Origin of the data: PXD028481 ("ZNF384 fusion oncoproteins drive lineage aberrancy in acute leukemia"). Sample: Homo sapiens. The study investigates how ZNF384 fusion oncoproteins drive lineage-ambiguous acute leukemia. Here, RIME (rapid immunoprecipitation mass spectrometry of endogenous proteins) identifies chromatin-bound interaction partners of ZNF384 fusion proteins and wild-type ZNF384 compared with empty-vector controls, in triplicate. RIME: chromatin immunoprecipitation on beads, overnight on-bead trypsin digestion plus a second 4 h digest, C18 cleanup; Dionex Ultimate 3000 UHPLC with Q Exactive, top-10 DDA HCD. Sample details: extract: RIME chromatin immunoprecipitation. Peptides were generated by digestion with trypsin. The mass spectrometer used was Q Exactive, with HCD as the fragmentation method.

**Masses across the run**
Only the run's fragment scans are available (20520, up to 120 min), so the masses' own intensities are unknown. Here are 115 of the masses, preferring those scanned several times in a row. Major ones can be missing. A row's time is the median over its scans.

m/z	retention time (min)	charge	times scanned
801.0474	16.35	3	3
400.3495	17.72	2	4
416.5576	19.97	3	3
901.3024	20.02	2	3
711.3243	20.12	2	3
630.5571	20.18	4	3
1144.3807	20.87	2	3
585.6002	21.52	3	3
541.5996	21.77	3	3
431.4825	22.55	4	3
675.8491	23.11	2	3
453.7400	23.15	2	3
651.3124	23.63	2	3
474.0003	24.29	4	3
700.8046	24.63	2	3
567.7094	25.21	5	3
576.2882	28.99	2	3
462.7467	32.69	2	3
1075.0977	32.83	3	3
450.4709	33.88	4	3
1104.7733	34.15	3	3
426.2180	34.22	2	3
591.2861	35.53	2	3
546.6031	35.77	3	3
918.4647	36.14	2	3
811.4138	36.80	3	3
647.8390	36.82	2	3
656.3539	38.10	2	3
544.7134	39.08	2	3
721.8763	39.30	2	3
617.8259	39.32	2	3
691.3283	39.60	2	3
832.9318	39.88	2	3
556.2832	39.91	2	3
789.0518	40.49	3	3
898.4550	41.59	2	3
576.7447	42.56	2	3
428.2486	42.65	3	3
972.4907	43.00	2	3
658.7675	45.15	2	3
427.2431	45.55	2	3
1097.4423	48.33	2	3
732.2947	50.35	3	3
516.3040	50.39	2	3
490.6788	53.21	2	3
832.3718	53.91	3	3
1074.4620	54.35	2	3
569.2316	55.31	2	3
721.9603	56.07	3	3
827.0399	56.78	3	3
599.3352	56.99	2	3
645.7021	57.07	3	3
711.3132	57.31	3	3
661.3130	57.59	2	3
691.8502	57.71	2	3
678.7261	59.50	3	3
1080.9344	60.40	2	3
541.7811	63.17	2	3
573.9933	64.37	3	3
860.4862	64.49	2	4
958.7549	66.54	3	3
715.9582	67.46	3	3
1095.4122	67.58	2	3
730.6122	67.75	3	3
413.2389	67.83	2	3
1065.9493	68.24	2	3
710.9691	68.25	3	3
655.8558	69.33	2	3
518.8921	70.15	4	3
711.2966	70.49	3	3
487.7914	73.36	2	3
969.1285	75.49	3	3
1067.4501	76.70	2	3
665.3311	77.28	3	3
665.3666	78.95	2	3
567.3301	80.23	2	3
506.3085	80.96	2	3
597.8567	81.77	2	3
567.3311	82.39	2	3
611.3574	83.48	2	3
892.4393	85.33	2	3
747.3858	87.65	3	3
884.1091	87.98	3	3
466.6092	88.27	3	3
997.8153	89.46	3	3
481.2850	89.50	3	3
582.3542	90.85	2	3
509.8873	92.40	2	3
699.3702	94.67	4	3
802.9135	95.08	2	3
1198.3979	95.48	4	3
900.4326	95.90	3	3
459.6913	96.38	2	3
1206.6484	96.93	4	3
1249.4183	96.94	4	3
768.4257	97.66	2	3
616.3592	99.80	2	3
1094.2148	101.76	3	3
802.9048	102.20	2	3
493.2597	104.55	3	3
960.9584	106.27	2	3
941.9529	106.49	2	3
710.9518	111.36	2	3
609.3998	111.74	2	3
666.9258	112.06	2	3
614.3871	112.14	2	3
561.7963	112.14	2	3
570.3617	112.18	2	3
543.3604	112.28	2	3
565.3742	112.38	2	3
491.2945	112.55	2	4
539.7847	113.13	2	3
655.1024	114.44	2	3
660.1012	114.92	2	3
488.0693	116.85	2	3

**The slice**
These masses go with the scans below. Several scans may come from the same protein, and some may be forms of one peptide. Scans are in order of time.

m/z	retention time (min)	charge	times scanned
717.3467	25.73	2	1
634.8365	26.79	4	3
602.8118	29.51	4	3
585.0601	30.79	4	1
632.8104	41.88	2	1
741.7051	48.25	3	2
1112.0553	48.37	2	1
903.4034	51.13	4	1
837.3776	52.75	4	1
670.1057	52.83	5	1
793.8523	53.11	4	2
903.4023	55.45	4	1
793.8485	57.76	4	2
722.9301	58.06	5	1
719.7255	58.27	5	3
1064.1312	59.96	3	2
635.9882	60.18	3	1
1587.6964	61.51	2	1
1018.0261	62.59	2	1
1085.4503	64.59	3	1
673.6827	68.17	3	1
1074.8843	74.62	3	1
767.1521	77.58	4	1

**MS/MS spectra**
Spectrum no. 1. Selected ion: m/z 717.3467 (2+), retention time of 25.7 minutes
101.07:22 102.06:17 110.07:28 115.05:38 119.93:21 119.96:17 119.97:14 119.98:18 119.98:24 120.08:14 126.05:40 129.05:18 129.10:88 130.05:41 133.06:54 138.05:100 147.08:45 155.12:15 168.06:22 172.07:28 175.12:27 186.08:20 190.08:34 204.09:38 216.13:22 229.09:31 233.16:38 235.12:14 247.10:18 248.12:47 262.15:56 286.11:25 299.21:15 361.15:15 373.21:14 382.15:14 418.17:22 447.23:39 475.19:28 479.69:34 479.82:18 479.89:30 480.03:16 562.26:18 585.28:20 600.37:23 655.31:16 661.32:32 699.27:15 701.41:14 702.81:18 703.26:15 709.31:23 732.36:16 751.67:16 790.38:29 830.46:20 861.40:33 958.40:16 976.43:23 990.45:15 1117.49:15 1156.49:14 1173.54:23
Peptide matches:
  KVASTLTEEGGGGGGGG (very high, 99%)
Protein: Zinc finger protein 384 (ZNF384, Q8TF68)
Explained peaks:
133.06	y2
115.05	y2-H2O
190.08	y3
229.09	y4-H2O
172.07	y3-H2O
475.19	y8
600.37	b6
418.17	y7
830.46	b8
585.28	b13-H2O^2
247.10	y4
102.06	imm(E)
361.15	y6
299.21	b3
701.41	b7

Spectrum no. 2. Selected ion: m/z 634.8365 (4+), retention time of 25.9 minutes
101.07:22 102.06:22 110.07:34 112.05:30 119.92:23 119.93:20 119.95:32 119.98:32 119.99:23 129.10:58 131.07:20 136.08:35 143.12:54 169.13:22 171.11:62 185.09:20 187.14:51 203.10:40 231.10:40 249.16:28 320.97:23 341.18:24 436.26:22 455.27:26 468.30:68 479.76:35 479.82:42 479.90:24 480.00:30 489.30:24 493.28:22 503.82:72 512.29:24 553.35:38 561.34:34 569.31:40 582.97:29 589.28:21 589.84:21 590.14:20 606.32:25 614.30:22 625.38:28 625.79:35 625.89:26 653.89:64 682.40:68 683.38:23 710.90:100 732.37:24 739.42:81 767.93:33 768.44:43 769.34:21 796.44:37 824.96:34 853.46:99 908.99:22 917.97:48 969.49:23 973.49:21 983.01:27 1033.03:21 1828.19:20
Peptide matches:
  VASTLTEEGGGGGGGGGSVAPKPPRGRK (very high, 99%)
Protein: Zinc finger protein 384 (ZNF384, Q8TF68)
Explained peaks:
710.90	y15^2
853.46	y20^2
739.42	y16^2
503.82	y9^2
682.40	y14^2
468.30	y8^2
653.89	y13^2
171.11	b2
129.10	y1-H2O
143.12	a2
917.97	y21^2
768.44	y17^2 13C
203.10	internal TE-CO
569.31	y20^3
231.10	internal TE
553.35	y10^2
796.44	y18^2
824.96	y19^2
767.93	y17^2
625.38	y12^2
455.27	y14^3
512.29	y17^3
341.18	b4-H2O
102.06	imm(E)
436.26	y13^3
908.99	y21-H2O^2
493.28	y16^3
1033.03	y23^2
973.49	y22-H2O^2

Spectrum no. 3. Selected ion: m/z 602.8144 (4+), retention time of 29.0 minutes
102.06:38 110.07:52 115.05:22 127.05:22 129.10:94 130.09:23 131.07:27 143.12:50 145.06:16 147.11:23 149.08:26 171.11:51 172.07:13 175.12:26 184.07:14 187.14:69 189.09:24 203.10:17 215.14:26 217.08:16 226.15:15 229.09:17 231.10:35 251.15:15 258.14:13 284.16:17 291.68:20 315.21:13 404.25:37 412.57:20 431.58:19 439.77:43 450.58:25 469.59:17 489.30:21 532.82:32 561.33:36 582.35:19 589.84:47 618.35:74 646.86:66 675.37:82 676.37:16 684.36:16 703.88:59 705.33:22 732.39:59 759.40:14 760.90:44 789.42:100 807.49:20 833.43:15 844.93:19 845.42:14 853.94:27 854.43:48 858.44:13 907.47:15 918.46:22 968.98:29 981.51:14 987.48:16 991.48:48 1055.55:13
Against scan 2, this peptide measures about 128.09 Da lighter. Shared peaks include scan 2's b2. Shifted by that mass, divided by the ion's charge: scan 2's y8^2 to 404.25 (y7^2 here), y9^2 to 439.77 (y8^2 here), y10^2 to 489.30 (y9^2 here), y12^2 to 561.33 (y11^2 here), y13^2 to 589.84 (y12^2 here).
Peptide matches:
  VASTLTEEGGGGGGGGGSVAPKPPRGR (very high, 99%)
Protein: Zinc finger protein 384 (ZNF384, Q8TF68)
Explained peaks:
789.42	y19^2
675.37	y15^2
618.35	y13^2
187.14	internal TL-CO
646.86	y14^2
732.39	y17^2
703.88	y16^2
171.11	b2
143.12	a2
854.43	y20^2 13C
589.84	y12^2
760.90	y18^2
439.77	y8^2
102.06	imm(E)
404.25	y7^2
561.33	y11^2
231.10	internal TE
532.82	y10^2
968.98	y22^2
853.94	y20^2
215.14	internal TL
175.12	y1
450.58	y15^3
189.09	internal ST
130.09	y3^3
918.46	y21^2
115.05	internal GG
127.05	internal GS-H2O
489.30	y9^2
291.68	y5^2
412.57	y13^3
807.49	y7
431.58	y14^3
582.35	y5
844.93	y20-H2O^2
229.09	internal GGGG
203.10	internal TE-CO
469.59	y16^3
145.06	internal GS
684.36	b7-H2O
226.15	internal PK
845.42	y20-NH3^2
172.07	internal GGG
258.14	b3

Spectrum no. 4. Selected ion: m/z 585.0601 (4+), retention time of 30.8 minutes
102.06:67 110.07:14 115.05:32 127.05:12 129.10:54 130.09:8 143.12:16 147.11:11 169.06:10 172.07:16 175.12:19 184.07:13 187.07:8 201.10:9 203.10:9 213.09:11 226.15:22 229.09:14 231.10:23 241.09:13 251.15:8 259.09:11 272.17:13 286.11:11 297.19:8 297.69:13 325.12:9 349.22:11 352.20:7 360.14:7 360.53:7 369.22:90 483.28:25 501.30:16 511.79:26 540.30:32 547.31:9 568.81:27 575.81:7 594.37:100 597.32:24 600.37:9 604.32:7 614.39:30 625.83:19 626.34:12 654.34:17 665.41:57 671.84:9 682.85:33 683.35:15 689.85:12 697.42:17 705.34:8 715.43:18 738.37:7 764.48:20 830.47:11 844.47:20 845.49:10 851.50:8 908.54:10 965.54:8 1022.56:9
Peptide matches:
  K(+14.02)VASTLTEEGGGGGGGGGSVAPKPPR (moderate, 70%)
Protein: Zinc finger protein 384 (ZNF384, Q8TF68), if the peptide is right
Explained peaks:
594.37	y5
369.22	y3
102.06	imm(E)
665.41	y6
682.85	y17^2
115.05	internal GG
540.30	y12^2
614.39	b6
568.81	y13^2
511.79	y11^2
483.28	y10^2
597.32	y14^2
231.10	internal TE
226.15	internal PK
844.47	b8
764.48	y7
625.83	y15^2
175.12	y1
715.43	b7
654.34	y16^2
697.42	b7-H2O
172.07	internal GGG
501.30	b5
229.09	internal GGGG
272.17	y2
297.69	y5^2
259.09	internal EE
349.22	b7-H2O^2
213.09	internal TE-H2O
169.06	internal EG-H2O
908.54	y9
203.10	internal TE-CO
1022.56	y11
965.54	y10
187.07	internal EG
297.19	internal APK
851.50	y8
352.20	y3-NH3
360.53	y12^3
738.37	y18-H2O^2
360.14	internal TEE

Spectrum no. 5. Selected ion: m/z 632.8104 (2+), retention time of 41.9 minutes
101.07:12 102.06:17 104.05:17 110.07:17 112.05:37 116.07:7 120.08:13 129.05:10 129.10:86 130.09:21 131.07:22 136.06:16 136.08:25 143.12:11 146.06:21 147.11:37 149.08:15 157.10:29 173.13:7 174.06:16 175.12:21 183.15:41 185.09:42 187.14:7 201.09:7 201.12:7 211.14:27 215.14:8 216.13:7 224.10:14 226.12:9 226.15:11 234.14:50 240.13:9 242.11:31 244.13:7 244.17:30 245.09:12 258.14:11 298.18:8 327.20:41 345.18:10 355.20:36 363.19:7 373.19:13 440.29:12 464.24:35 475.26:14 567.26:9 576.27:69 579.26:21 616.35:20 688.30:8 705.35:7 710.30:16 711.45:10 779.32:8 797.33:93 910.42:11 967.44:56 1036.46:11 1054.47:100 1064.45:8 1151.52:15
Peptide matches:
  LPSGISMDTESK (very high, 99%)
Protein: Zinc finger protein 384 (ZNF384, Q8TF68)
Explained peaks:
1054.47	y10
797.33	y7
129.10	y1-H2O
576.27	y11^2
967.44	y9
234.14	y2
185.09	internal PS
327.20	a4
183.15	a2
147.11	y1
355.20	b4
464.24	y4
242.11	internal PSG
157.10	internal PS-CO
211.14	b2
579.26	y5
130.09	y1-NH3
102.06	imm(E)
104.05	imm(M)
710.30	y6
1151.52	y11
224.10	internal PSG-H2O
1036.46	y10-H2O
910.42	y8
258.14	internal SGI
345.18	y3-H2O
567.26	y11-H2O^2
240.13	internal SGI-H2O
779.32	y7-H2O
298.18	b3
201.12	internal IS
216.13	y2-H2O
173.13	internal IS-CO
363.19	y3

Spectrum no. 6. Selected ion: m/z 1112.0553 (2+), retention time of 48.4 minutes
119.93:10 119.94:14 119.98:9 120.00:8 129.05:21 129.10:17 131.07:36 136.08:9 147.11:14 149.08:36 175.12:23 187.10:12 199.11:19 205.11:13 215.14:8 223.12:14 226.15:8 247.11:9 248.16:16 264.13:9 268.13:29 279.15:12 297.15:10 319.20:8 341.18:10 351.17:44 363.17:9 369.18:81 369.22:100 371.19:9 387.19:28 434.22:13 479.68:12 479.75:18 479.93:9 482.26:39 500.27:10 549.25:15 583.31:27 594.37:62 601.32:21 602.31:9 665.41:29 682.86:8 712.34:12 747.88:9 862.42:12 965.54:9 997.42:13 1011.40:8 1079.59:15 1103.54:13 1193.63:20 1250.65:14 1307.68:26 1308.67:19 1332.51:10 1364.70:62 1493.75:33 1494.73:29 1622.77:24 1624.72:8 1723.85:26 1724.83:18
Peptide matches:
  (+27.99)-VASTLTEEGGGGGGGGGSVAPKPPR (high, 85%)
Protein: Zinc finger protein 384 (ZNF384, Q8TF68)
Explained peaks:
369.22	y3
369.18	b4-H2O
1364.70	y17
594.37	y5
482.26	b5-H2O
1493.75	y18
665.41	y6
268.13	b3-H2O
387.19	b4
583.31	b6-H2O
1723.85	y20
1307.68	y16
1622.77	y19
175.12	y1
601.32	b6
1193.63	y14
199.11	b2
1079.59	y12
1250.65	y15
1103.54	precursor-NH3^2
862.42	y20^2
500.27	b5
965.54	y10
682.86	y17^2
226.15	internal PK
215.14	internal TL

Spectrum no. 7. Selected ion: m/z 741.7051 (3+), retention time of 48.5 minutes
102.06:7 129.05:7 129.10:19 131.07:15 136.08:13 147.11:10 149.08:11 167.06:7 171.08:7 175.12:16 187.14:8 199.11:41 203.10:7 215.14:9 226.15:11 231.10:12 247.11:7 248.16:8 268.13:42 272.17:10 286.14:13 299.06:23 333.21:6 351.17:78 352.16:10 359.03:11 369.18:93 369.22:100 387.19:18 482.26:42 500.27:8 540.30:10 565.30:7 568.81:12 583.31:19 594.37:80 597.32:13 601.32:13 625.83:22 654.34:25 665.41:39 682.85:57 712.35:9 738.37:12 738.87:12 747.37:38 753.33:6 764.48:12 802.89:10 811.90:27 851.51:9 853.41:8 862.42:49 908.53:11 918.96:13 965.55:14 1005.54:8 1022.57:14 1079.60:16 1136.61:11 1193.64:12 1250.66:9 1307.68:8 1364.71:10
Same neutral mass as scan 6, in a different charge state and at about the same time. The peaks in common include that scan's y10, y12, y14, y15, y16, y17, y17^2 and y20^2.
Peptide matches:
  (+27.99)-VASTLTEEGGGGGGGGGSVAPKPPR (high, 90%)
Protein: Zinc finger protein 384 (ZNF384, Q8TF68)
Explained peaks:
369.22	y3
369.18	b4-H2O
594.37	y5
682.85	y17^2
862.42	y20^2
268.13	b3-H2O
482.26	b5-H2O
199.11	b2
665.41	y6
747.37	y18^2
811.90	y19^2
654.34	y16^2
625.83	y15^2
583.31	b6-H2O
387.19	b4
1079.60	y12
175.12	y1
1022.57	y11
965.55	y10
286.14	b3
918.96	y21^2
597.32	y14^2
601.32	b6
738.87	y18-H2O^2 13C
568.81	y13^2
231.10	internal TE
738.37	y18-H2O^2
1193.64	y14
764.48	y7
1136.61	y13
226.15	internal PK
908.53	y9
1364.71	y17
272.17	y2
802.89	y19-H2O^2
540.30	y12^2
1250.66	y15
215.14	internal TL
712.35	b7-H2O
851.51	y8
500.27	b5
187.14	internal TL-CO
1005.54	y11-NH3
1307.68	y16
102.06	imm(E)
203.10	internal TE-CO
333.21	y6^2

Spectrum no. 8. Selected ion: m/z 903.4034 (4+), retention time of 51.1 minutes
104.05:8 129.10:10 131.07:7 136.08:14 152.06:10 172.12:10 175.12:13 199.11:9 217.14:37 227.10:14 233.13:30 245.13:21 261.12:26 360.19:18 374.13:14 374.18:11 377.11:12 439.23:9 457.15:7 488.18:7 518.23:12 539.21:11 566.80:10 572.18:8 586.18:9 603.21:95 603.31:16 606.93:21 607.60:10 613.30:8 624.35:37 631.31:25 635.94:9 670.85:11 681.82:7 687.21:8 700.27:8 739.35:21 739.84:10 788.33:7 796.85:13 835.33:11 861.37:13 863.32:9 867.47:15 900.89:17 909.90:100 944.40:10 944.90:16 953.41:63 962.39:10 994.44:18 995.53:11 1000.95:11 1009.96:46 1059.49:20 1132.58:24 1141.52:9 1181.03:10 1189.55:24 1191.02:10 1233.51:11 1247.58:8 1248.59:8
Peptide matches:
  MLESGLPEM(+15.99)NDPYVLSPEDDDDHQKDGKTYR (very high, 99%)
Protein: Zinc finger protein 384 (ZNF384, Q8TF68)
Explained peaks:
909.90	y15^2
603.21	internal PEM(+15.99)ND
953.41	y16^2
1009.96	y17^2
624.35	y5
217.14	a2
233.13	internal PY-CO
261.12	internal PY
631.31	b6
1189.55	y20^2
1132.58	y9
606.93	y15^3
245.13	b2
1059.49	y18^2
360.19	internal PYV
900.89	y15-H2O^2
603.31	a6
944.90	y16-NH3^2
867.47	y7
136.08	imm(Y)
227.10	internal PE
796.85	y13^2
861.37	y14^2
175.12	y1
518.23	b5
377.11	internal M(+15.99)ND
1000.95	y17-H2O^2
1233.51	b11
995.53	y8
374.18	b3
944.40	y16-H2O^2
566.80	y9^2
1181.03	y20-NH3^2
635.94	y16^3
439.23	y3
199.11	internal PE-CO
687.21	internal PEDDDD
104.05	imm(M)
613.30	b6-H2O
572.18	internal PEDDD
488.18	internal PEM(+15.99)N
788.33	y13-NH3^2
681.82	y11^2

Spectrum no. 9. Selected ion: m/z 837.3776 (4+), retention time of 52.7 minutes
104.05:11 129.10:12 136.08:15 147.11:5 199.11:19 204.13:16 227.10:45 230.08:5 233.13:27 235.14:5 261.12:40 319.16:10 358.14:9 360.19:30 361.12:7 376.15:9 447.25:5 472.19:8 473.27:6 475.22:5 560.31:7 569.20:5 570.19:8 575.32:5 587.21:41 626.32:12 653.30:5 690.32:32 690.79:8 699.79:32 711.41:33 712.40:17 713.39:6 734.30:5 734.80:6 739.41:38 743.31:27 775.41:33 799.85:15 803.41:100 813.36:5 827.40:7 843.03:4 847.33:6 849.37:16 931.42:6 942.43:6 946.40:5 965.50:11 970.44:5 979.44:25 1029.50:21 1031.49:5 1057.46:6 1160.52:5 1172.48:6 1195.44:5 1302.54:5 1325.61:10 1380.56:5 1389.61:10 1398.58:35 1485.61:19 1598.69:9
Peptide matches:
  RM(+15.99)LESGLPEMNDPYVLSPEDDDDHQKDGK (very high, 99%)
Protein: Zinc finger protein 384 (ZNF384, Q8TF68)
Explained peaks:
803.41	b7
227.10	internal PE
587.21	internal PEMND
261.12	internal PY
739.41	b7-CH4SO
1398.58	y12
775.41	a7
699.79	y12^2
690.32	b6
360.19	internal PYV
743.31	y13^2
233.13	internal PY-CO
979.44	y17^2
1029.50	b9
1485.61	y13
199.11	internal PE-CO
204.13	y2
136.08	imm(Y)
799.85	y14^2
626.32	b6-CH4SO
129.10	y1-H2O
965.50	b9-CH4SO
104.05	imm(M)
1325.61	b12-CH4SO
319.16	y3
1389.61	b12
376.15	internal DPY
1598.69	y14
358.14	internal PEM
472.19	internal PEMN
690.79	y12-H2O^2
361.12	internal MND
560.31	internal PYVLS
827.40	y7
1172.48	y10
1057.46	y9
734.80	y13-H2O^2 13C
473.27	internal PYVL
942.43	y8
1380.56	y12-H2O
575.32	y5
230.08	internal ND
447.25	y4
970.44	y17-H2O^2
475.22	internal DPYV
653.30	y17^3
734.30	y13-H2O^2
147.11	y1

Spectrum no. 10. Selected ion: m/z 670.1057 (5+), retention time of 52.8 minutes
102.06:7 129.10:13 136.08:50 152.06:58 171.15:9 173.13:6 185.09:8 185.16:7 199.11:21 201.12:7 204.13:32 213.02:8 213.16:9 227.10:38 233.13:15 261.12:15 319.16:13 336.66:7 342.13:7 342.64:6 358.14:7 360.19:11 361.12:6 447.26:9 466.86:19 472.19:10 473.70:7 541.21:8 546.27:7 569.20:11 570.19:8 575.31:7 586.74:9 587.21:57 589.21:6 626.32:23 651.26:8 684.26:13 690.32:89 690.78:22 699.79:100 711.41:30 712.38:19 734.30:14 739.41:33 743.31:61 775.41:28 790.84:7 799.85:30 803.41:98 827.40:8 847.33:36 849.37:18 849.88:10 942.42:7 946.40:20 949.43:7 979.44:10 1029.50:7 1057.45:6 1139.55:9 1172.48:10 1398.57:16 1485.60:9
Same neutral mass as scan 9, in a different charge state and at about the same time. The peaks in common include scan 9's y9, y10, y12, y12^2, y13, y13^2, y14^2 and y17^2.
Peptide matches:
  RM(+15.99)LESGLPEMNDPYVLSPEDDDDHQKDGK (very high, 99%)
Protein: Zinc finger protein 384 (ZNF384, Q8TF68)
Explained peaks:
699.79	y12^2
803.41	b7
690.32	b6
743.31	y13^2
587.21	internal PEMND
136.08	imm(Y)
227.10	internal PE
739.41	b7-CH4SO
204.13	y2
799.85	y14^2
775.41	a7
626.32	b6-CH4SO
690.78	y12-H2O^2
199.11	internal PE-CO
466.86	y12^3
1398.57	y12
261.12	internal PY
233.13	internal PY-CO
734.30	y13-H2O^2
129.10	y1-H2O
319.16	y3
684.26	internal PEMNDP
360.19	internal PYV
979.44	y17^2
1172.48	y10
472.19	internal PEMN
586.74	y10^2
213.16	internal VL
1485.60	y13
447.26	y4
185.09	internal SP
827.40	y7
651.26	y11^2
342.13	internal PED
336.66	b6-H2O^2
185.16	internal VL-CO
201.12	internal LS
790.84	y14-H2O^2
358.14	internal PEM
575.31	y5
942.42	y8
546.27	b4
102.06	imm(E)
1029.50	b9
361.12	internal MND
1057.45	y9
173.13	internal LS-CO

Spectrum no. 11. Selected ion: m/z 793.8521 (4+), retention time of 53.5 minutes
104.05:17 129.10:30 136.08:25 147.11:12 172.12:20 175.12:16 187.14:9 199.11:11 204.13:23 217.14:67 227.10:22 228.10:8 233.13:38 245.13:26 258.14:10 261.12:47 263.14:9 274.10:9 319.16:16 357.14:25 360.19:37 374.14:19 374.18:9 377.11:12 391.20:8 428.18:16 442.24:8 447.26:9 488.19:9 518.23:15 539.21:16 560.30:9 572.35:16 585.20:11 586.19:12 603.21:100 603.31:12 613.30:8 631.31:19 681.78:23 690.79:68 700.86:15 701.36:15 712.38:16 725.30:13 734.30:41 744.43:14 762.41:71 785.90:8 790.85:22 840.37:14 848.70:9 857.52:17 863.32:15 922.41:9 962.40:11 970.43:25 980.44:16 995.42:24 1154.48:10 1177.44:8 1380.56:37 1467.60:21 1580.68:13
Peptide matches:
  MLESGLPEM(+15.99)NDPYVLSPEDDD(-18.01)DHQKDGK (very low, 20%)
  MLESGLPEM(+15.99)NDPYVLSPED(-18.01)DDDHQKDGK (very low, 20%)
  MLESGLPEM(+15.99)NDPYVLSPEDD(-18.01)DDHQKDGK (very low, 20%)
  MLESGLPEM(+15.99)NDPYVLSPEDDDD(-18.01)HQKDGK (very low, 20%)
The site of the modification is ambiguous.
Protein: Zinc finger protein 384 (ZNF384, Q8TF68)
Explained peaks, assuming the first:
603.21	internal PEM(+15.99)ND
690.79	y12^2
217.14	a2
261.12	internal PY
734.30	y13^2
233.13	internal PY-CO
360.19	internal PYV
1380.56	y12
129.10	y1-H2O
245.13	b2
136.08	imm(Y)
970.43	y17^2
204.13	y2
681.78	y12-H2O^2
790.85	y14^2
227.10	internal PE
1467.60	y13
631.31	b6
374.14	internal PEM(+15.99)
104.05	imm(M)
712.38	y6
319.16	y3
518.23	b5
840.37	y15^2
725.30	y13-H2O^2
1580.68	y14
603.31	a6
377.11	internal M(+15.99)ND
147.11	y1
199.11	internal PE-CO
1154.48	y10
258.14	internal SGL
263.14	internal YV
374.18	b3
560.30	internal PYVLS
274.10	internal ESG
613.30	b6-H2O

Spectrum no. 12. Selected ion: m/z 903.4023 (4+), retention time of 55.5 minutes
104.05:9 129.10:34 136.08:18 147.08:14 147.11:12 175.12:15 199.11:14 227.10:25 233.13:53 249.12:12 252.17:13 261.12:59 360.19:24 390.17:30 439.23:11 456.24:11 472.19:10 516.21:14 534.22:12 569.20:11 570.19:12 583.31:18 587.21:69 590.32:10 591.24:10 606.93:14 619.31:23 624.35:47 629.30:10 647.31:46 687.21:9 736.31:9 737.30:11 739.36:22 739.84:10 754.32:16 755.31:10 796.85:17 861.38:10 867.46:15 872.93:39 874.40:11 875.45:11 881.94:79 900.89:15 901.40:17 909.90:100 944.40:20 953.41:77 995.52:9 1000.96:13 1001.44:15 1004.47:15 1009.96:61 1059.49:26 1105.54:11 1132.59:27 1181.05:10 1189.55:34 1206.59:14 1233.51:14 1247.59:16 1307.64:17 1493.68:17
The same precursor as scan 8, but 4 min later. A modification may sit on another residue here, which would move the fragments between the two sites. The peaks in common include scan 8's y13^2, y14^2, y15^2, y15^3, y16^2, y17^2, y18^2 and y20^2.
Peptide matches:
  M(+15.99)LESGLPEMNDPYVLSPEDDDDHQKDGKTYR (very high, 99%)
Protein: Zinc finger protein 384 (ZNF384, Q8TF68)
Explained peaks:
909.90	y15^2
953.41	y16^2
587.21	internal PEMND
1009.96	y17^2
261.12	b2
233.13	a2
624.35	y5
647.31	b6
1189.55	y20^2
390.17	b3
1132.59	y9
1059.49	y18^2
227.10	internal PE
360.19	internal PYV
619.31	a6
739.36	y6
944.40	y16-H2O^2
136.08	imm(Y)
796.85	y13^2
175.12	y1
900.89	y15-H2O^2
867.46	y7
1001.44	y17-NH3^2
199.11	internal PE-CO
606.93	y15^3
1233.51	b11
516.21	b5-H2O
1000.96	y17-H2O^2
534.22	b5
439.23	y3
629.30	b6-H2O
861.38	y14^2
1181.05	y20-NH3^2
472.19	internal PEMN
687.21	internal PEDDDD
104.05	imm(M)
995.52	y8

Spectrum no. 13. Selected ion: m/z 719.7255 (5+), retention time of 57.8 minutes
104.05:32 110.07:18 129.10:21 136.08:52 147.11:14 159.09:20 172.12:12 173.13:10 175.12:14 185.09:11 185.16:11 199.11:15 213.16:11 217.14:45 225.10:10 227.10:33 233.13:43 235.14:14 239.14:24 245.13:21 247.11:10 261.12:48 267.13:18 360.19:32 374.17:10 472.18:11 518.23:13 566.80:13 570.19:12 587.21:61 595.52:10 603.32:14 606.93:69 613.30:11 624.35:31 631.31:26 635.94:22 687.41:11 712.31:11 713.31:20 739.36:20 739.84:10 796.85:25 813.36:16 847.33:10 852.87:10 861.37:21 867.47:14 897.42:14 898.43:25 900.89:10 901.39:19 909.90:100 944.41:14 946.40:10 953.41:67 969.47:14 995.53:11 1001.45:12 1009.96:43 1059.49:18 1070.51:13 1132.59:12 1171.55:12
Against scan 12, the neutral mass is about 15.99 Da lighter. Shared peaks include scan 12's y9, y13^2, y14^2, y15^2, y15^3, y16^2, y17^2 and y18^2. Moved by the same mass: that scan's b2 to 245.13, b3 to 374.17, b5 to 518.23, b6 to 631.31.
Peptide matches:
  MLESGLPEMNDPYVLSPEDDDDHQKDGKTYR (very high, 99%)
Protein: Zinc finger protein 384 (ZNF384, Q8TF68)
Explained peaks:
909.90	y15^2
606.93	y15^3
953.41	y16^2
587.21	internal PEMND
136.08	imm(Y)
261.12	internal PY
217.14	a2
1009.96	y17^2
233.13	internal PY-CO
227.10	internal PE
104.05	imm(M)
360.19	internal PYV
624.35	y5
631.31	b6
796.85	y13^2
635.94	y16^3
861.37	y14^2
245.13	b2
901.39	y15-NH3^2
110.07	imm(H)
1059.49	y18^2
199.11	internal PE-CO
603.32	a6
175.12	y1
867.47	y7
944.41	y16-H2O^2
518.23	b5
566.80	y9^2
1132.59	y9
213.16	internal VL
995.53	y8
185.09	internal SP
613.30	b6-H2O
185.16	internal VL-CO
472.18	internal PEMN
374.17	b3
900.89	y15-H2O^2

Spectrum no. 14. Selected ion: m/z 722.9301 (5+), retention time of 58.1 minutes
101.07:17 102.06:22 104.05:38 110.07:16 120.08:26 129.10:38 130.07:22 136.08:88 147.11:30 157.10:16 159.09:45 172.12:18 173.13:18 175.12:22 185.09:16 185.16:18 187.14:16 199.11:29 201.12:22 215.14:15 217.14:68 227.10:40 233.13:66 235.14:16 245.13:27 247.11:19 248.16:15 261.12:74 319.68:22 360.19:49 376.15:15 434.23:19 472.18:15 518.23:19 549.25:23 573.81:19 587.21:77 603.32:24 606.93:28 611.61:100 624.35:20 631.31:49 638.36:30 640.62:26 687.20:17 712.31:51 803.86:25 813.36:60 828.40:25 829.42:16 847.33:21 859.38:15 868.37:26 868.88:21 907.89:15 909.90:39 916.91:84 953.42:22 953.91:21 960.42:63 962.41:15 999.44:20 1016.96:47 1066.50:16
Same neutral mass as scan 8, at another charge, but 7 min later. Recurring here: scan 8's b2, b5, b6, y1, y5, y15^2, y15^3 and y16^2.
Peptide matches:
  MLESGLPEM(+15.99)NDPYVLSPEDDDDHQKDGKTYR (low, 60%)
Protein: Zinc finger protein 384 (ZNF384, Q8TF68), if the peptide is right
Explained peaks:
136.08	imm(Y)
217.14	a2
631.31	b6
360.19	internal PYV
909.90	y15^2
104.05	imm(M)
606.93	y15^3
245.13	b2
603.32	a6
102.06	imm(E)
953.42	y16^2
175.12	y1
624.35	y5
518.23	b5
101.07	imm(Q)
110.07	imm(H)
376.15	internal DPY

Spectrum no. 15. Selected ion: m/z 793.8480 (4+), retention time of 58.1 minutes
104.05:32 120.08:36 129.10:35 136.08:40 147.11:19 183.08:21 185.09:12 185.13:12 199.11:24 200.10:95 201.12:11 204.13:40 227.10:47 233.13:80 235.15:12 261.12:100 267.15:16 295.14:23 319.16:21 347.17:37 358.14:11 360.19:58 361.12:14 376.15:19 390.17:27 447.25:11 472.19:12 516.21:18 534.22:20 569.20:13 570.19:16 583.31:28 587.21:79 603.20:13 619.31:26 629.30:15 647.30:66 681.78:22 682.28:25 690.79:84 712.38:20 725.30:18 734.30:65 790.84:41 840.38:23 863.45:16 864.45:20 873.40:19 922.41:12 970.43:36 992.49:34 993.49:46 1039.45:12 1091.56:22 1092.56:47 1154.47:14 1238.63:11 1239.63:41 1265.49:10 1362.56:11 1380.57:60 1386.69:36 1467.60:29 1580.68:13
Peptide matches:
  M(+15.99)LESGLPEMNDPYVLSPEDDD(-18.01)DHQKDGK (very low, 30%)
  M(+15.99)LESGLPEMNDPYVLSPEDDDD(-18.01)HQKDGK (very low, 30%)
  M(+15.99)LESGLPEMNDPYVLSPEDD(-18.01)DDHQKDGK (very low, 30%)
The site of the modification is ambiguous.
Protein: Zinc finger protein 384 (ZNF384, Q8TF68)
Explained peaks, assuming the first:
261.12	b2
690.79	y12^2
233.13	a2
587.21	internal PEMND
647.30	b6
734.30	y13^2
1380.57	y12
360.19	internal PYV
227.10	internal PE
790.84	y14^2
204.13	y2
136.08	imm(Y)
970.43	y17^2
129.10	y1-H2O
104.05	imm(M)
1467.60	y13
583.31	b6-CH4SO
390.17	b3
619.31	a6
682.28	y12-NH3^2
199.11	internal PE-CO
840.38	y15^2
681.78	y12-H2O^2
319.16	y3
534.22	b5
712.38	y6
873.40	b8
147.11	y1
376.15	internal DPY
516.21	b5-H2O
725.30	y13-H2O^2
629.30	b6-H2O
361.12	internal MND
1154.47	y10
1580.68	y14
472.19	internal PEMN
1039.45	y9
185.09	internal SP
358.14	internal PEM
1362.56	y12-H2O
201.12	internal LS
447.25	y4
1265.49	y11-H2O

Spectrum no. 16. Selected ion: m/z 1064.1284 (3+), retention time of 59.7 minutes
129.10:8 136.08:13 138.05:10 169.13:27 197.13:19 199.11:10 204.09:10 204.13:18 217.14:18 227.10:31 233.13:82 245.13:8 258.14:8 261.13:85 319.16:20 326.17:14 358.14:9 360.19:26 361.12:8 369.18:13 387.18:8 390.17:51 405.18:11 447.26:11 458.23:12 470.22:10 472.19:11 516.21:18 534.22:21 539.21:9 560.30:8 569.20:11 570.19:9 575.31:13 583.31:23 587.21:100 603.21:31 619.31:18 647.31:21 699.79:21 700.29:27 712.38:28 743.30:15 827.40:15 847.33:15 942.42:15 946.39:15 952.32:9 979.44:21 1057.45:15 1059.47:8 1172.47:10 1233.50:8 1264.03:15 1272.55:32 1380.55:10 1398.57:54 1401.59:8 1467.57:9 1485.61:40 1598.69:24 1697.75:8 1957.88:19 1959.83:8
Relative to scan 9, the neutral mass is about 156.12 Da lighter. The peaks in common include scan 9's y9, y10, y12, y12^2, y13, y13^2, y14 and y17^2. Moved by the same mass: that scan's b12 to 1233.50 (b11 here).
Peptide matches:
  M(+15.99)LESGLPEMNDPYVLSPEDDDDHQKDGK (very high, 99%)
Protein: Zinc finger protein 384 (ZNF384, Q8TF68)
Explained peaks:
587.21	internal PEMND
261.13	b2
233.13	a2
1398.57	y12
390.17	b3
1485.61	y13
1272.55	y22^2
227.10	internal PE
712.38	y6
700.29	y12^2 13C
360.19	internal PYV
1598.69	y14
583.31	b6-CH4SO
647.31	b6
979.44	y17^2
534.22	b5
699.79	y12^2
319.16	y3
1957.88	y17
197.13	b2-CH4SO
516.21	b5-H2O
204.13	y2
619.31	a6
743.30	y13^2
942.42	y8
1057.45	y9
827.40	y7
1264.03	y22-NH3^2
326.17	b3-CH4SO
136.08	imm(Y)
575.31	y5
447.26	y4
472.19	internal PEMN
199.11	internal PE-CO
1172.47	y10
470.22	b5-CH4SO
1380.55	y12-H2O
358.14	internal PEM
1467.57	y13-H2O
361.12	internal MND
258.14	internal SGL
129.10	y1-H2O
1697.75	y15
1233.50	b11

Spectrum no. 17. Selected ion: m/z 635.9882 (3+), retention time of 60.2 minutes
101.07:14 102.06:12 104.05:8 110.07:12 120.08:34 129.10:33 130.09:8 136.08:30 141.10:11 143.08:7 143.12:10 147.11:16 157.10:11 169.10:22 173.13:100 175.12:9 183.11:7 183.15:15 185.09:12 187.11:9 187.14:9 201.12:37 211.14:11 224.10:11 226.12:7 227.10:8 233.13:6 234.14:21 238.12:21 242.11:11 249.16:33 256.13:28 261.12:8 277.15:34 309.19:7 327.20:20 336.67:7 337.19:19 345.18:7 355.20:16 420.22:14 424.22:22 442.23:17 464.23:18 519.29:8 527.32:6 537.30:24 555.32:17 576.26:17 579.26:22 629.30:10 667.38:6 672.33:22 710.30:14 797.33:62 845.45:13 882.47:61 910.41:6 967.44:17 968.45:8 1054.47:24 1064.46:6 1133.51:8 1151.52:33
Relative to scan 5, this peptide measures about 641.34 Da heavier. Shared peaks include scan 5's y5, y6, y7, y8, y9, y10, y11 and y11^2.
Peptide matches:
  TVPASVSLPSGISMDTESK (very high, 99%)
Protein: Zinc finger protein 384 (ZNF384, Q8TF68)
Explained peaks:
173.13	a2
797.33	y7
201.12	b2
1151.52	y11
129.10	y1-H2O
256.13	internal PAS
1054.47	y10
537.30	b6-H2O
579.26	y5
169.10	internal PA
238.12	internal PAS-H2O
234.14	y2
464.23	y4
442.23	internal PASVS
967.44	y9
576.26	y11^2
555.32	b6
355.20	internal VPAS
147.11	y1
183.15	internal LP-CO
710.30	y6
185.09	internal PS
102.06	imm(E)
224.10	internal PSG-H2O
211.14	internal LP
242.11	internal PSG
141.10	internal PA-CO
157.10	internal PS-CO
187.11	internal SV
130.09	y1-NH3
1133.51	y11-H2O
104.05	imm(M)
345.18	y3-H2O
183.11	b2-H2O
910.41	y8

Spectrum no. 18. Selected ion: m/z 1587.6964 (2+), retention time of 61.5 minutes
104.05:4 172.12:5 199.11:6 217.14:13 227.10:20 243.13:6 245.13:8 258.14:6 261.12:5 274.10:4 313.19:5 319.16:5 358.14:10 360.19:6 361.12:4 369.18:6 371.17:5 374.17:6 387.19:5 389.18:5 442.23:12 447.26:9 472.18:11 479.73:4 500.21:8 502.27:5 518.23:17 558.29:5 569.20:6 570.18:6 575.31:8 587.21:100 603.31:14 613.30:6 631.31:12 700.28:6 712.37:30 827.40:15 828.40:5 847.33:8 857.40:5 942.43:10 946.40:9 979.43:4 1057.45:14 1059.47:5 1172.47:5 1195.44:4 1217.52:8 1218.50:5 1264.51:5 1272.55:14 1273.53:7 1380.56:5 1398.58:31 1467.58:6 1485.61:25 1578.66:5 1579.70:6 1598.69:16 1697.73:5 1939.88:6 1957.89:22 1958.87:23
Relative to scan 16, this peptide measures about 15.99 Da lighter. Recurring here: scan 16's y9, y10, y12, y13, y14, y17, y17^2 and y22^2. Shifted by that mass: that scan's b3 to 374.17, b5 to 518.23, b6 to 631.31, b11 to 1217.52.
Peptide matches:
  MLESGLPEMNDPYVLSPEDDDDHQKDGK (very high, 99%)
Protein: Zinc finger protein 384 (ZNF384, Q8TF68)
Explained peaks:
587.21	internal PEMND
1398.58	y12
712.37	y6
1485.61	y13
1957.89	y17
227.10	internal PE
518.23	b5
1598.69	y14
827.40	y7
603.31	a6
1272.55	y22^2
1057.45	y9
217.14	a2
631.31	b6
472.18	internal PEMN
942.43	y8
358.14	internal PEM
447.26	y4
500.21	b5-H2O
1217.52	b11
245.13	b2
575.31	y5
1939.88	y17-H2O
613.30	b6-H2O
199.11	internal PE-CO
374.17	b3
360.19	internal PYV
258.14	internal SGL
243.13	internal LE
1467.58	y13-H2O
387.19	internal LESG
319.16	y3
1380.56	y12-H2O
1172.47	y10
261.12	internal PY
558.29	y5-NH3
857.40	b8
104.05	imm(M)
361.12	internal MND
274.10	internal ESG
979.43	y17^2

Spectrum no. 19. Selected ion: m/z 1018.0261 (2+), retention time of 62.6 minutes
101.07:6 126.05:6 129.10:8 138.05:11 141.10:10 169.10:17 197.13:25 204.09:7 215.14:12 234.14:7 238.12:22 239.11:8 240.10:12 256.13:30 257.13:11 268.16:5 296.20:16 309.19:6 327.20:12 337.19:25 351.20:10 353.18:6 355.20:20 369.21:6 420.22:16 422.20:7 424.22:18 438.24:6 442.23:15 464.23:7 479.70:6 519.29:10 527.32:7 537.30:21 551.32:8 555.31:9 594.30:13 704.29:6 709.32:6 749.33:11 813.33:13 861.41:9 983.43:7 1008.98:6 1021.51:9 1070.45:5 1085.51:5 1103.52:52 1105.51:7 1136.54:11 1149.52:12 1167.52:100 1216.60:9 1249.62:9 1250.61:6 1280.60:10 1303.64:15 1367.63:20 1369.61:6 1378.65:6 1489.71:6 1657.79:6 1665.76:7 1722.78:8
Against scan 17, this peptide measures about 129.09 Da heavier. Shared peaks include scan 17's y2 and y4. Shifted by that mass: that scan's y11 to 1280.60 (y12 here).
Peptide matches:
  LTVPASVSLPSGISM(+15.99)DTESK (high, 90%)
Protein: Zinc finger protein 384 (ZNF384, Q8TF68)
Explained peaks:
1167.52	y11
1103.52	y11-CH4SO
256.13	internal PAS
197.13	b2-H2O
238.12	internal PAS-H2O
1367.63	y13
355.20	internal VPAS
296.20	b3-H2O
1303.64	y13-CH4SO
442.23	internal PASVS
813.33	y7
215.14	b2
749.33	y7-CH4SO
1280.60	y12
861.41	y17^2
555.31	internal PASVSL
1216.60	y12-CH4SO
551.32	b6-H2O
129.10	y1-H2O
464.23	y4
983.43	y9
234.14	y2
369.21	internal TVPA
268.16	internal VPA

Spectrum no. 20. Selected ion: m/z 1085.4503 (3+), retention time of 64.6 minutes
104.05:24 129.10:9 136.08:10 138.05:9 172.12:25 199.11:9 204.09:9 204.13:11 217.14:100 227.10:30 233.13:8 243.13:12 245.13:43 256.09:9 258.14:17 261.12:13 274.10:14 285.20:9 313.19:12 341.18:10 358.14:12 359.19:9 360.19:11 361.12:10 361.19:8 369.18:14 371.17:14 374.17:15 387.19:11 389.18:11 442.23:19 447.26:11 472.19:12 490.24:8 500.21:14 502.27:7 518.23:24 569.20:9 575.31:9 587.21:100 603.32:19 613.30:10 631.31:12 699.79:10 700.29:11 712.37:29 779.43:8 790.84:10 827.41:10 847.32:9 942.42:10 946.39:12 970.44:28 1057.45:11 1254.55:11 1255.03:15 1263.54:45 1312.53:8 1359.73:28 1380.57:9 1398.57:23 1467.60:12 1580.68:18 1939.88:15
Against scan 18, this peptide measures about 79.95 Da heavier. Recurring here: that scan's b6, y4, y5, y6, y7, y8, y9 and y12. Moved by the same mass, divided by the ion's charge: that scan's y22^2 to 1312.53.
Peptide matches:
  MLESGLPEMNDPYVLS(+79.97)PEDDDDHQKDGK (very high, 99%)
Protein: Zinc finger protein 384 (ZNF384, Q8TF68)
Explained peaks:
587.21	internal PEMND
217.14	a2
1263.54	y22-H3PO4^2
245.13	b2
227.10	internal PE
712.37	y6
970.44	b9-H2O
104.05	imm(M)
518.23	b5
1398.57	y12
603.32	a6
1580.68	y14-H3PO4
258.14	internal SGL
374.17	b3
1939.88	y17-H3PO4
274.10	internal ESG
261.12	internal PY
631.31	b6
358.14	internal PEM
472.19	internal PEMN
243.13	internal LE
1467.60	y13-H3PO4
204.13	y2
360.19	internal PYV
1057.45	y9
447.26	y4
387.19	internal LESG
700.29	y12^2 13C
827.41	y7
942.42	y8
613.30	b6-H2O
361.12	internal MND
790.84	y14-H3PO4^2
136.08	imm(Y)
699.79	y12^2
256.09	internal ESG-H2O
1380.57	y12-H2O
575.31	y5
129.10	y1-H2O
199.11	internal PE-CO
1312.53	y22^2
233.13	internal PY-CO
490.24	a5

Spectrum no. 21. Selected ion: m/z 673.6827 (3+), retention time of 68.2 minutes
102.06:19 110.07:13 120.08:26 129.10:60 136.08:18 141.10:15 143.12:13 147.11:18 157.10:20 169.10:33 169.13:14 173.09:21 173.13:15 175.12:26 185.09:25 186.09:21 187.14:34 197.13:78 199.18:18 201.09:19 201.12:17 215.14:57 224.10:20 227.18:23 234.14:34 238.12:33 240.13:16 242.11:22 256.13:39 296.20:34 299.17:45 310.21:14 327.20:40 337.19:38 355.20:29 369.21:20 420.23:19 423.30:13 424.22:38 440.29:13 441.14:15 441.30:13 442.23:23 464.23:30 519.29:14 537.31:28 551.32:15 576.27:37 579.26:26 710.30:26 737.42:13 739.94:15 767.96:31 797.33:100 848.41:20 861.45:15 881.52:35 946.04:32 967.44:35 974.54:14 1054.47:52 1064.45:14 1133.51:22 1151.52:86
Compared with scan 19, the neutral mass is about 16.01 Da lighter. The peaks in common include scan 19's b2, y2 and y4. Shifted by that mass: scan 19's y7 to 797.33, y9 to 967.44, y11 to 1151.52.
Peptide matches:
  LTVPASVSLPSGISMDTESK (very high, 99%)
Protein: Zinc finger protein 384 (ZNF384, Q8TF68)
Explained peaks:
797.33	y7
1151.52	y11
197.13	b2-H2O
129.10	y1-H2O
215.14	b2
1054.47	y10
256.13	internal PAS
576.27	y11^2
967.44	y9
187.14	a2
296.20	b3-H2O
234.14	y2
169.10	internal PA
238.12	internal PAS-H2O
464.23	y4
355.20	internal VPAS
579.26	y5
710.30	y6
185.09	internal PS
442.23	internal PASVS
1133.51	y11-H2O
242.11	internal PSG
173.09	y3-H2O^2
224.10	internal PSG-H2O
369.21	internal TVPA
157.10	internal PS-CO
102.06	imm(E)
147.11	y1
201.12	internal TV
141.10	internal PA-CO
551.32	b6-H2O
173.13	internal TV-CO
737.42	b8-H2O

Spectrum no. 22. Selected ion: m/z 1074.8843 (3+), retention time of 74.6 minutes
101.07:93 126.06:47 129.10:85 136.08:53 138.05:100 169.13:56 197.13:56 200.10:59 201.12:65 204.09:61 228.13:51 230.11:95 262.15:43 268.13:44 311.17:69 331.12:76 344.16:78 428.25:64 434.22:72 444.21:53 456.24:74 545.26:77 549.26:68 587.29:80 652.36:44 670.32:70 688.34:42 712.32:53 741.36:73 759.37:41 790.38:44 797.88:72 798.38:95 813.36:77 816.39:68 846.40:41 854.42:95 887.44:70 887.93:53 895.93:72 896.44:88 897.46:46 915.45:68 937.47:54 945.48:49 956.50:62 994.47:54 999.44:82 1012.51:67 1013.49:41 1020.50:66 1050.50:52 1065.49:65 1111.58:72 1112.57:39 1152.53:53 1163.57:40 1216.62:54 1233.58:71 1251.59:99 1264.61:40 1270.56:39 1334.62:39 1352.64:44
Peptide matches:
  SDQLTPHSQASVTQNITVVPVPSTGLMTAGVS (high, 90%)
Protein: Zinc finger protein 384 (ZNF384, Q8TF68)
Explained peaks:
1251.59	b12
230.11	internal TAG
798.38	b15^2 13C
854.42	b16^2
101.07	imm(Q)
896.44	b17-NH3^2
587.29	internal PSTGLM
344.16	internal TQN
545.26	b5
331.12	b3
456.24	internal PSTGL
434.22	y5
895.93	b17-H2O^2
797.88	b15^2
1233.58	b12-H2O
1020.50	y11
1065.49	b10
428.25	internal NITV
1216.62	y13
1152.53	b11
444.21	b4
228.13	internal AGV
945.48	b18-H2O^2
1352.64	b13
1334.62	b13-H2O

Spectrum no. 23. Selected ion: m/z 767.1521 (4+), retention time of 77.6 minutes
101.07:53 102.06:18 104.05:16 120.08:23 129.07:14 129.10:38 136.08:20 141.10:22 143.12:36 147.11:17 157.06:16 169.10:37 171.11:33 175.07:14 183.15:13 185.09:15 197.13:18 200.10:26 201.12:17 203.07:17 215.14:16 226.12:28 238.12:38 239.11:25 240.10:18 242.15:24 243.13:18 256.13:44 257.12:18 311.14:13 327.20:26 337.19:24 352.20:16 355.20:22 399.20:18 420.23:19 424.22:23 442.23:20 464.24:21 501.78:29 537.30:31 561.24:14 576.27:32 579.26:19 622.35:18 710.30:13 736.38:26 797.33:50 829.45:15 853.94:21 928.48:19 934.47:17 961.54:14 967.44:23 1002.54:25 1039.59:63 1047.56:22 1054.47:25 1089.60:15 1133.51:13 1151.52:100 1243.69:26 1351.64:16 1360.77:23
Compared with scan 21, this peptide measures about 1046.55 Da heavier. Recurring here: scan 21's y4, y5, y6, y7, y9, y10, y11 and y11^2.
Peptide matches:
  GLAPPHYPTLLTVPASVSLPSGISMDTESK (very high, 99%)
Protein: Zinc finger protein 384 (ZNF384, Q8TF68)
Explained peaks:
1151.52	y11
797.33	y7
256.13	internal PAS
129.10	y1-H2O
238.12	internal PAS-H2O
143.12	a2
171.11	b2
576.27	y11^2
736.38	b7
1243.69	b12-H2O
1054.47	y10
242.15	b3
1360.77	b13
967.44	y9
1047.56	b10
355.20	internal VPAS
464.24	y4
442.23	internal PASVS
136.08	imm(Y)
579.26	y5
102.06	imm(E)
622.35	b12-H2O^2
147.11	y1
934.47	b9
104.05	imm(M)
1351.64	y13
561.24	y5-H2O
710.30	y6
1133.51	y11-H2O

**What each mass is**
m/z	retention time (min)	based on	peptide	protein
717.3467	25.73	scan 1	KVASTLTEEGGGGGGGG	ZNF384
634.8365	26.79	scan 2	VASTLTEEGGGGGGGGGSVAPKPPRGRK	ZNF384
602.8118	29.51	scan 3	VASTLTEEGGGGGGGGGSVAPKPPRGR	ZNF384
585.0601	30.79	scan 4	K(+14.02)VASTLTEEGGGGGGGGGSVAPKPPR (uncertain)	ZNF384, if the peptide is right
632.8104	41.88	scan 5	LPSGISMDTESK	ZNF384
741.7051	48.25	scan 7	(+27.99)-VASTLTEEGGGGGGGGGSVAPKPPR	ZNF384
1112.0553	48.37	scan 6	(+27.99)-VASTLTEEGGGGGGGGGSVAPKPPR	ZNF384
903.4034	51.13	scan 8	MLESGLPEM(+15.99)NDPYVLSPEDDDDHQKDGKTYR	ZNF384
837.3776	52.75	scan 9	RM(+15.99)LESGLPEMNDPYVLSPEDDDDHQKDGK	ZNF384
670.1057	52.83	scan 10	RM(+15.99)LESGLPEMNDPYVLSPEDDDDHQKDGK	ZNF384
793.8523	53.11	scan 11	MLESGLPEM(+15.99)NDPYVLSPEDDD(-18.01)DHQKDGK (site uncertain)	ZNF384
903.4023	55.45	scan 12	M(+15.99)LESGLPEMNDPYVLSPEDDDDHQKDGKTYR	ZNF384
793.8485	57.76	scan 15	M(+15.99)LESGLPEMNDPYVLSPEDDD(-18.01)DHQKDGK (site uncertain)	ZNF384
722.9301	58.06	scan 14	MLESGLPEM(+15.99)NDPYVLSPEDDDDHQKDGKTYR (uncertain)	ZNF384, if the peptide is right
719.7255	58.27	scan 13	MLESGLPEMNDPYVLSPEDDDDHQKDGKTYR	ZNF384
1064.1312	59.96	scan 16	M(+15.99)LESGLPEMNDPYVLSPEDDDDHQKDGK	ZNF384
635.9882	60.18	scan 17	TVPASVSLPSGISMDTESK	ZNF384
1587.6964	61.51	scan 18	MLESGLPEMNDPYVLSPEDDDDHQKDGK	ZNF384
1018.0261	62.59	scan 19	LTVPASVSLPSGISM(+15.99)DTESK	ZNF384
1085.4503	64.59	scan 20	MLESGLPEMNDPYVLS(+79.97)PEDDDDHQKDGK	ZNF384
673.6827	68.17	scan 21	LTVPASVSLPSGISMDTESK	ZNF384
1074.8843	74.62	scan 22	SDQLTPHSQASVTQNITVVPVPSTGLMTAGVS	ZNF384
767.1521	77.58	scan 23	GLAPPHYPTLLTVPASVSLPSGISMDTESK	ZNF384

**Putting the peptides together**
- Scans 1, 2, 3, 5, 6, 7, 8, 9, 10, 11, 12, 13, 15, 16, 17, 18, 19, 20, 21, 22 and 23: 12 peptides of Zinc finger protein 384 (ZNF384, Q8TF68). These scans cover residues 43-104, 167-195 and 198-229 of its 577 residues. Scans 4 and 14 may belong here too.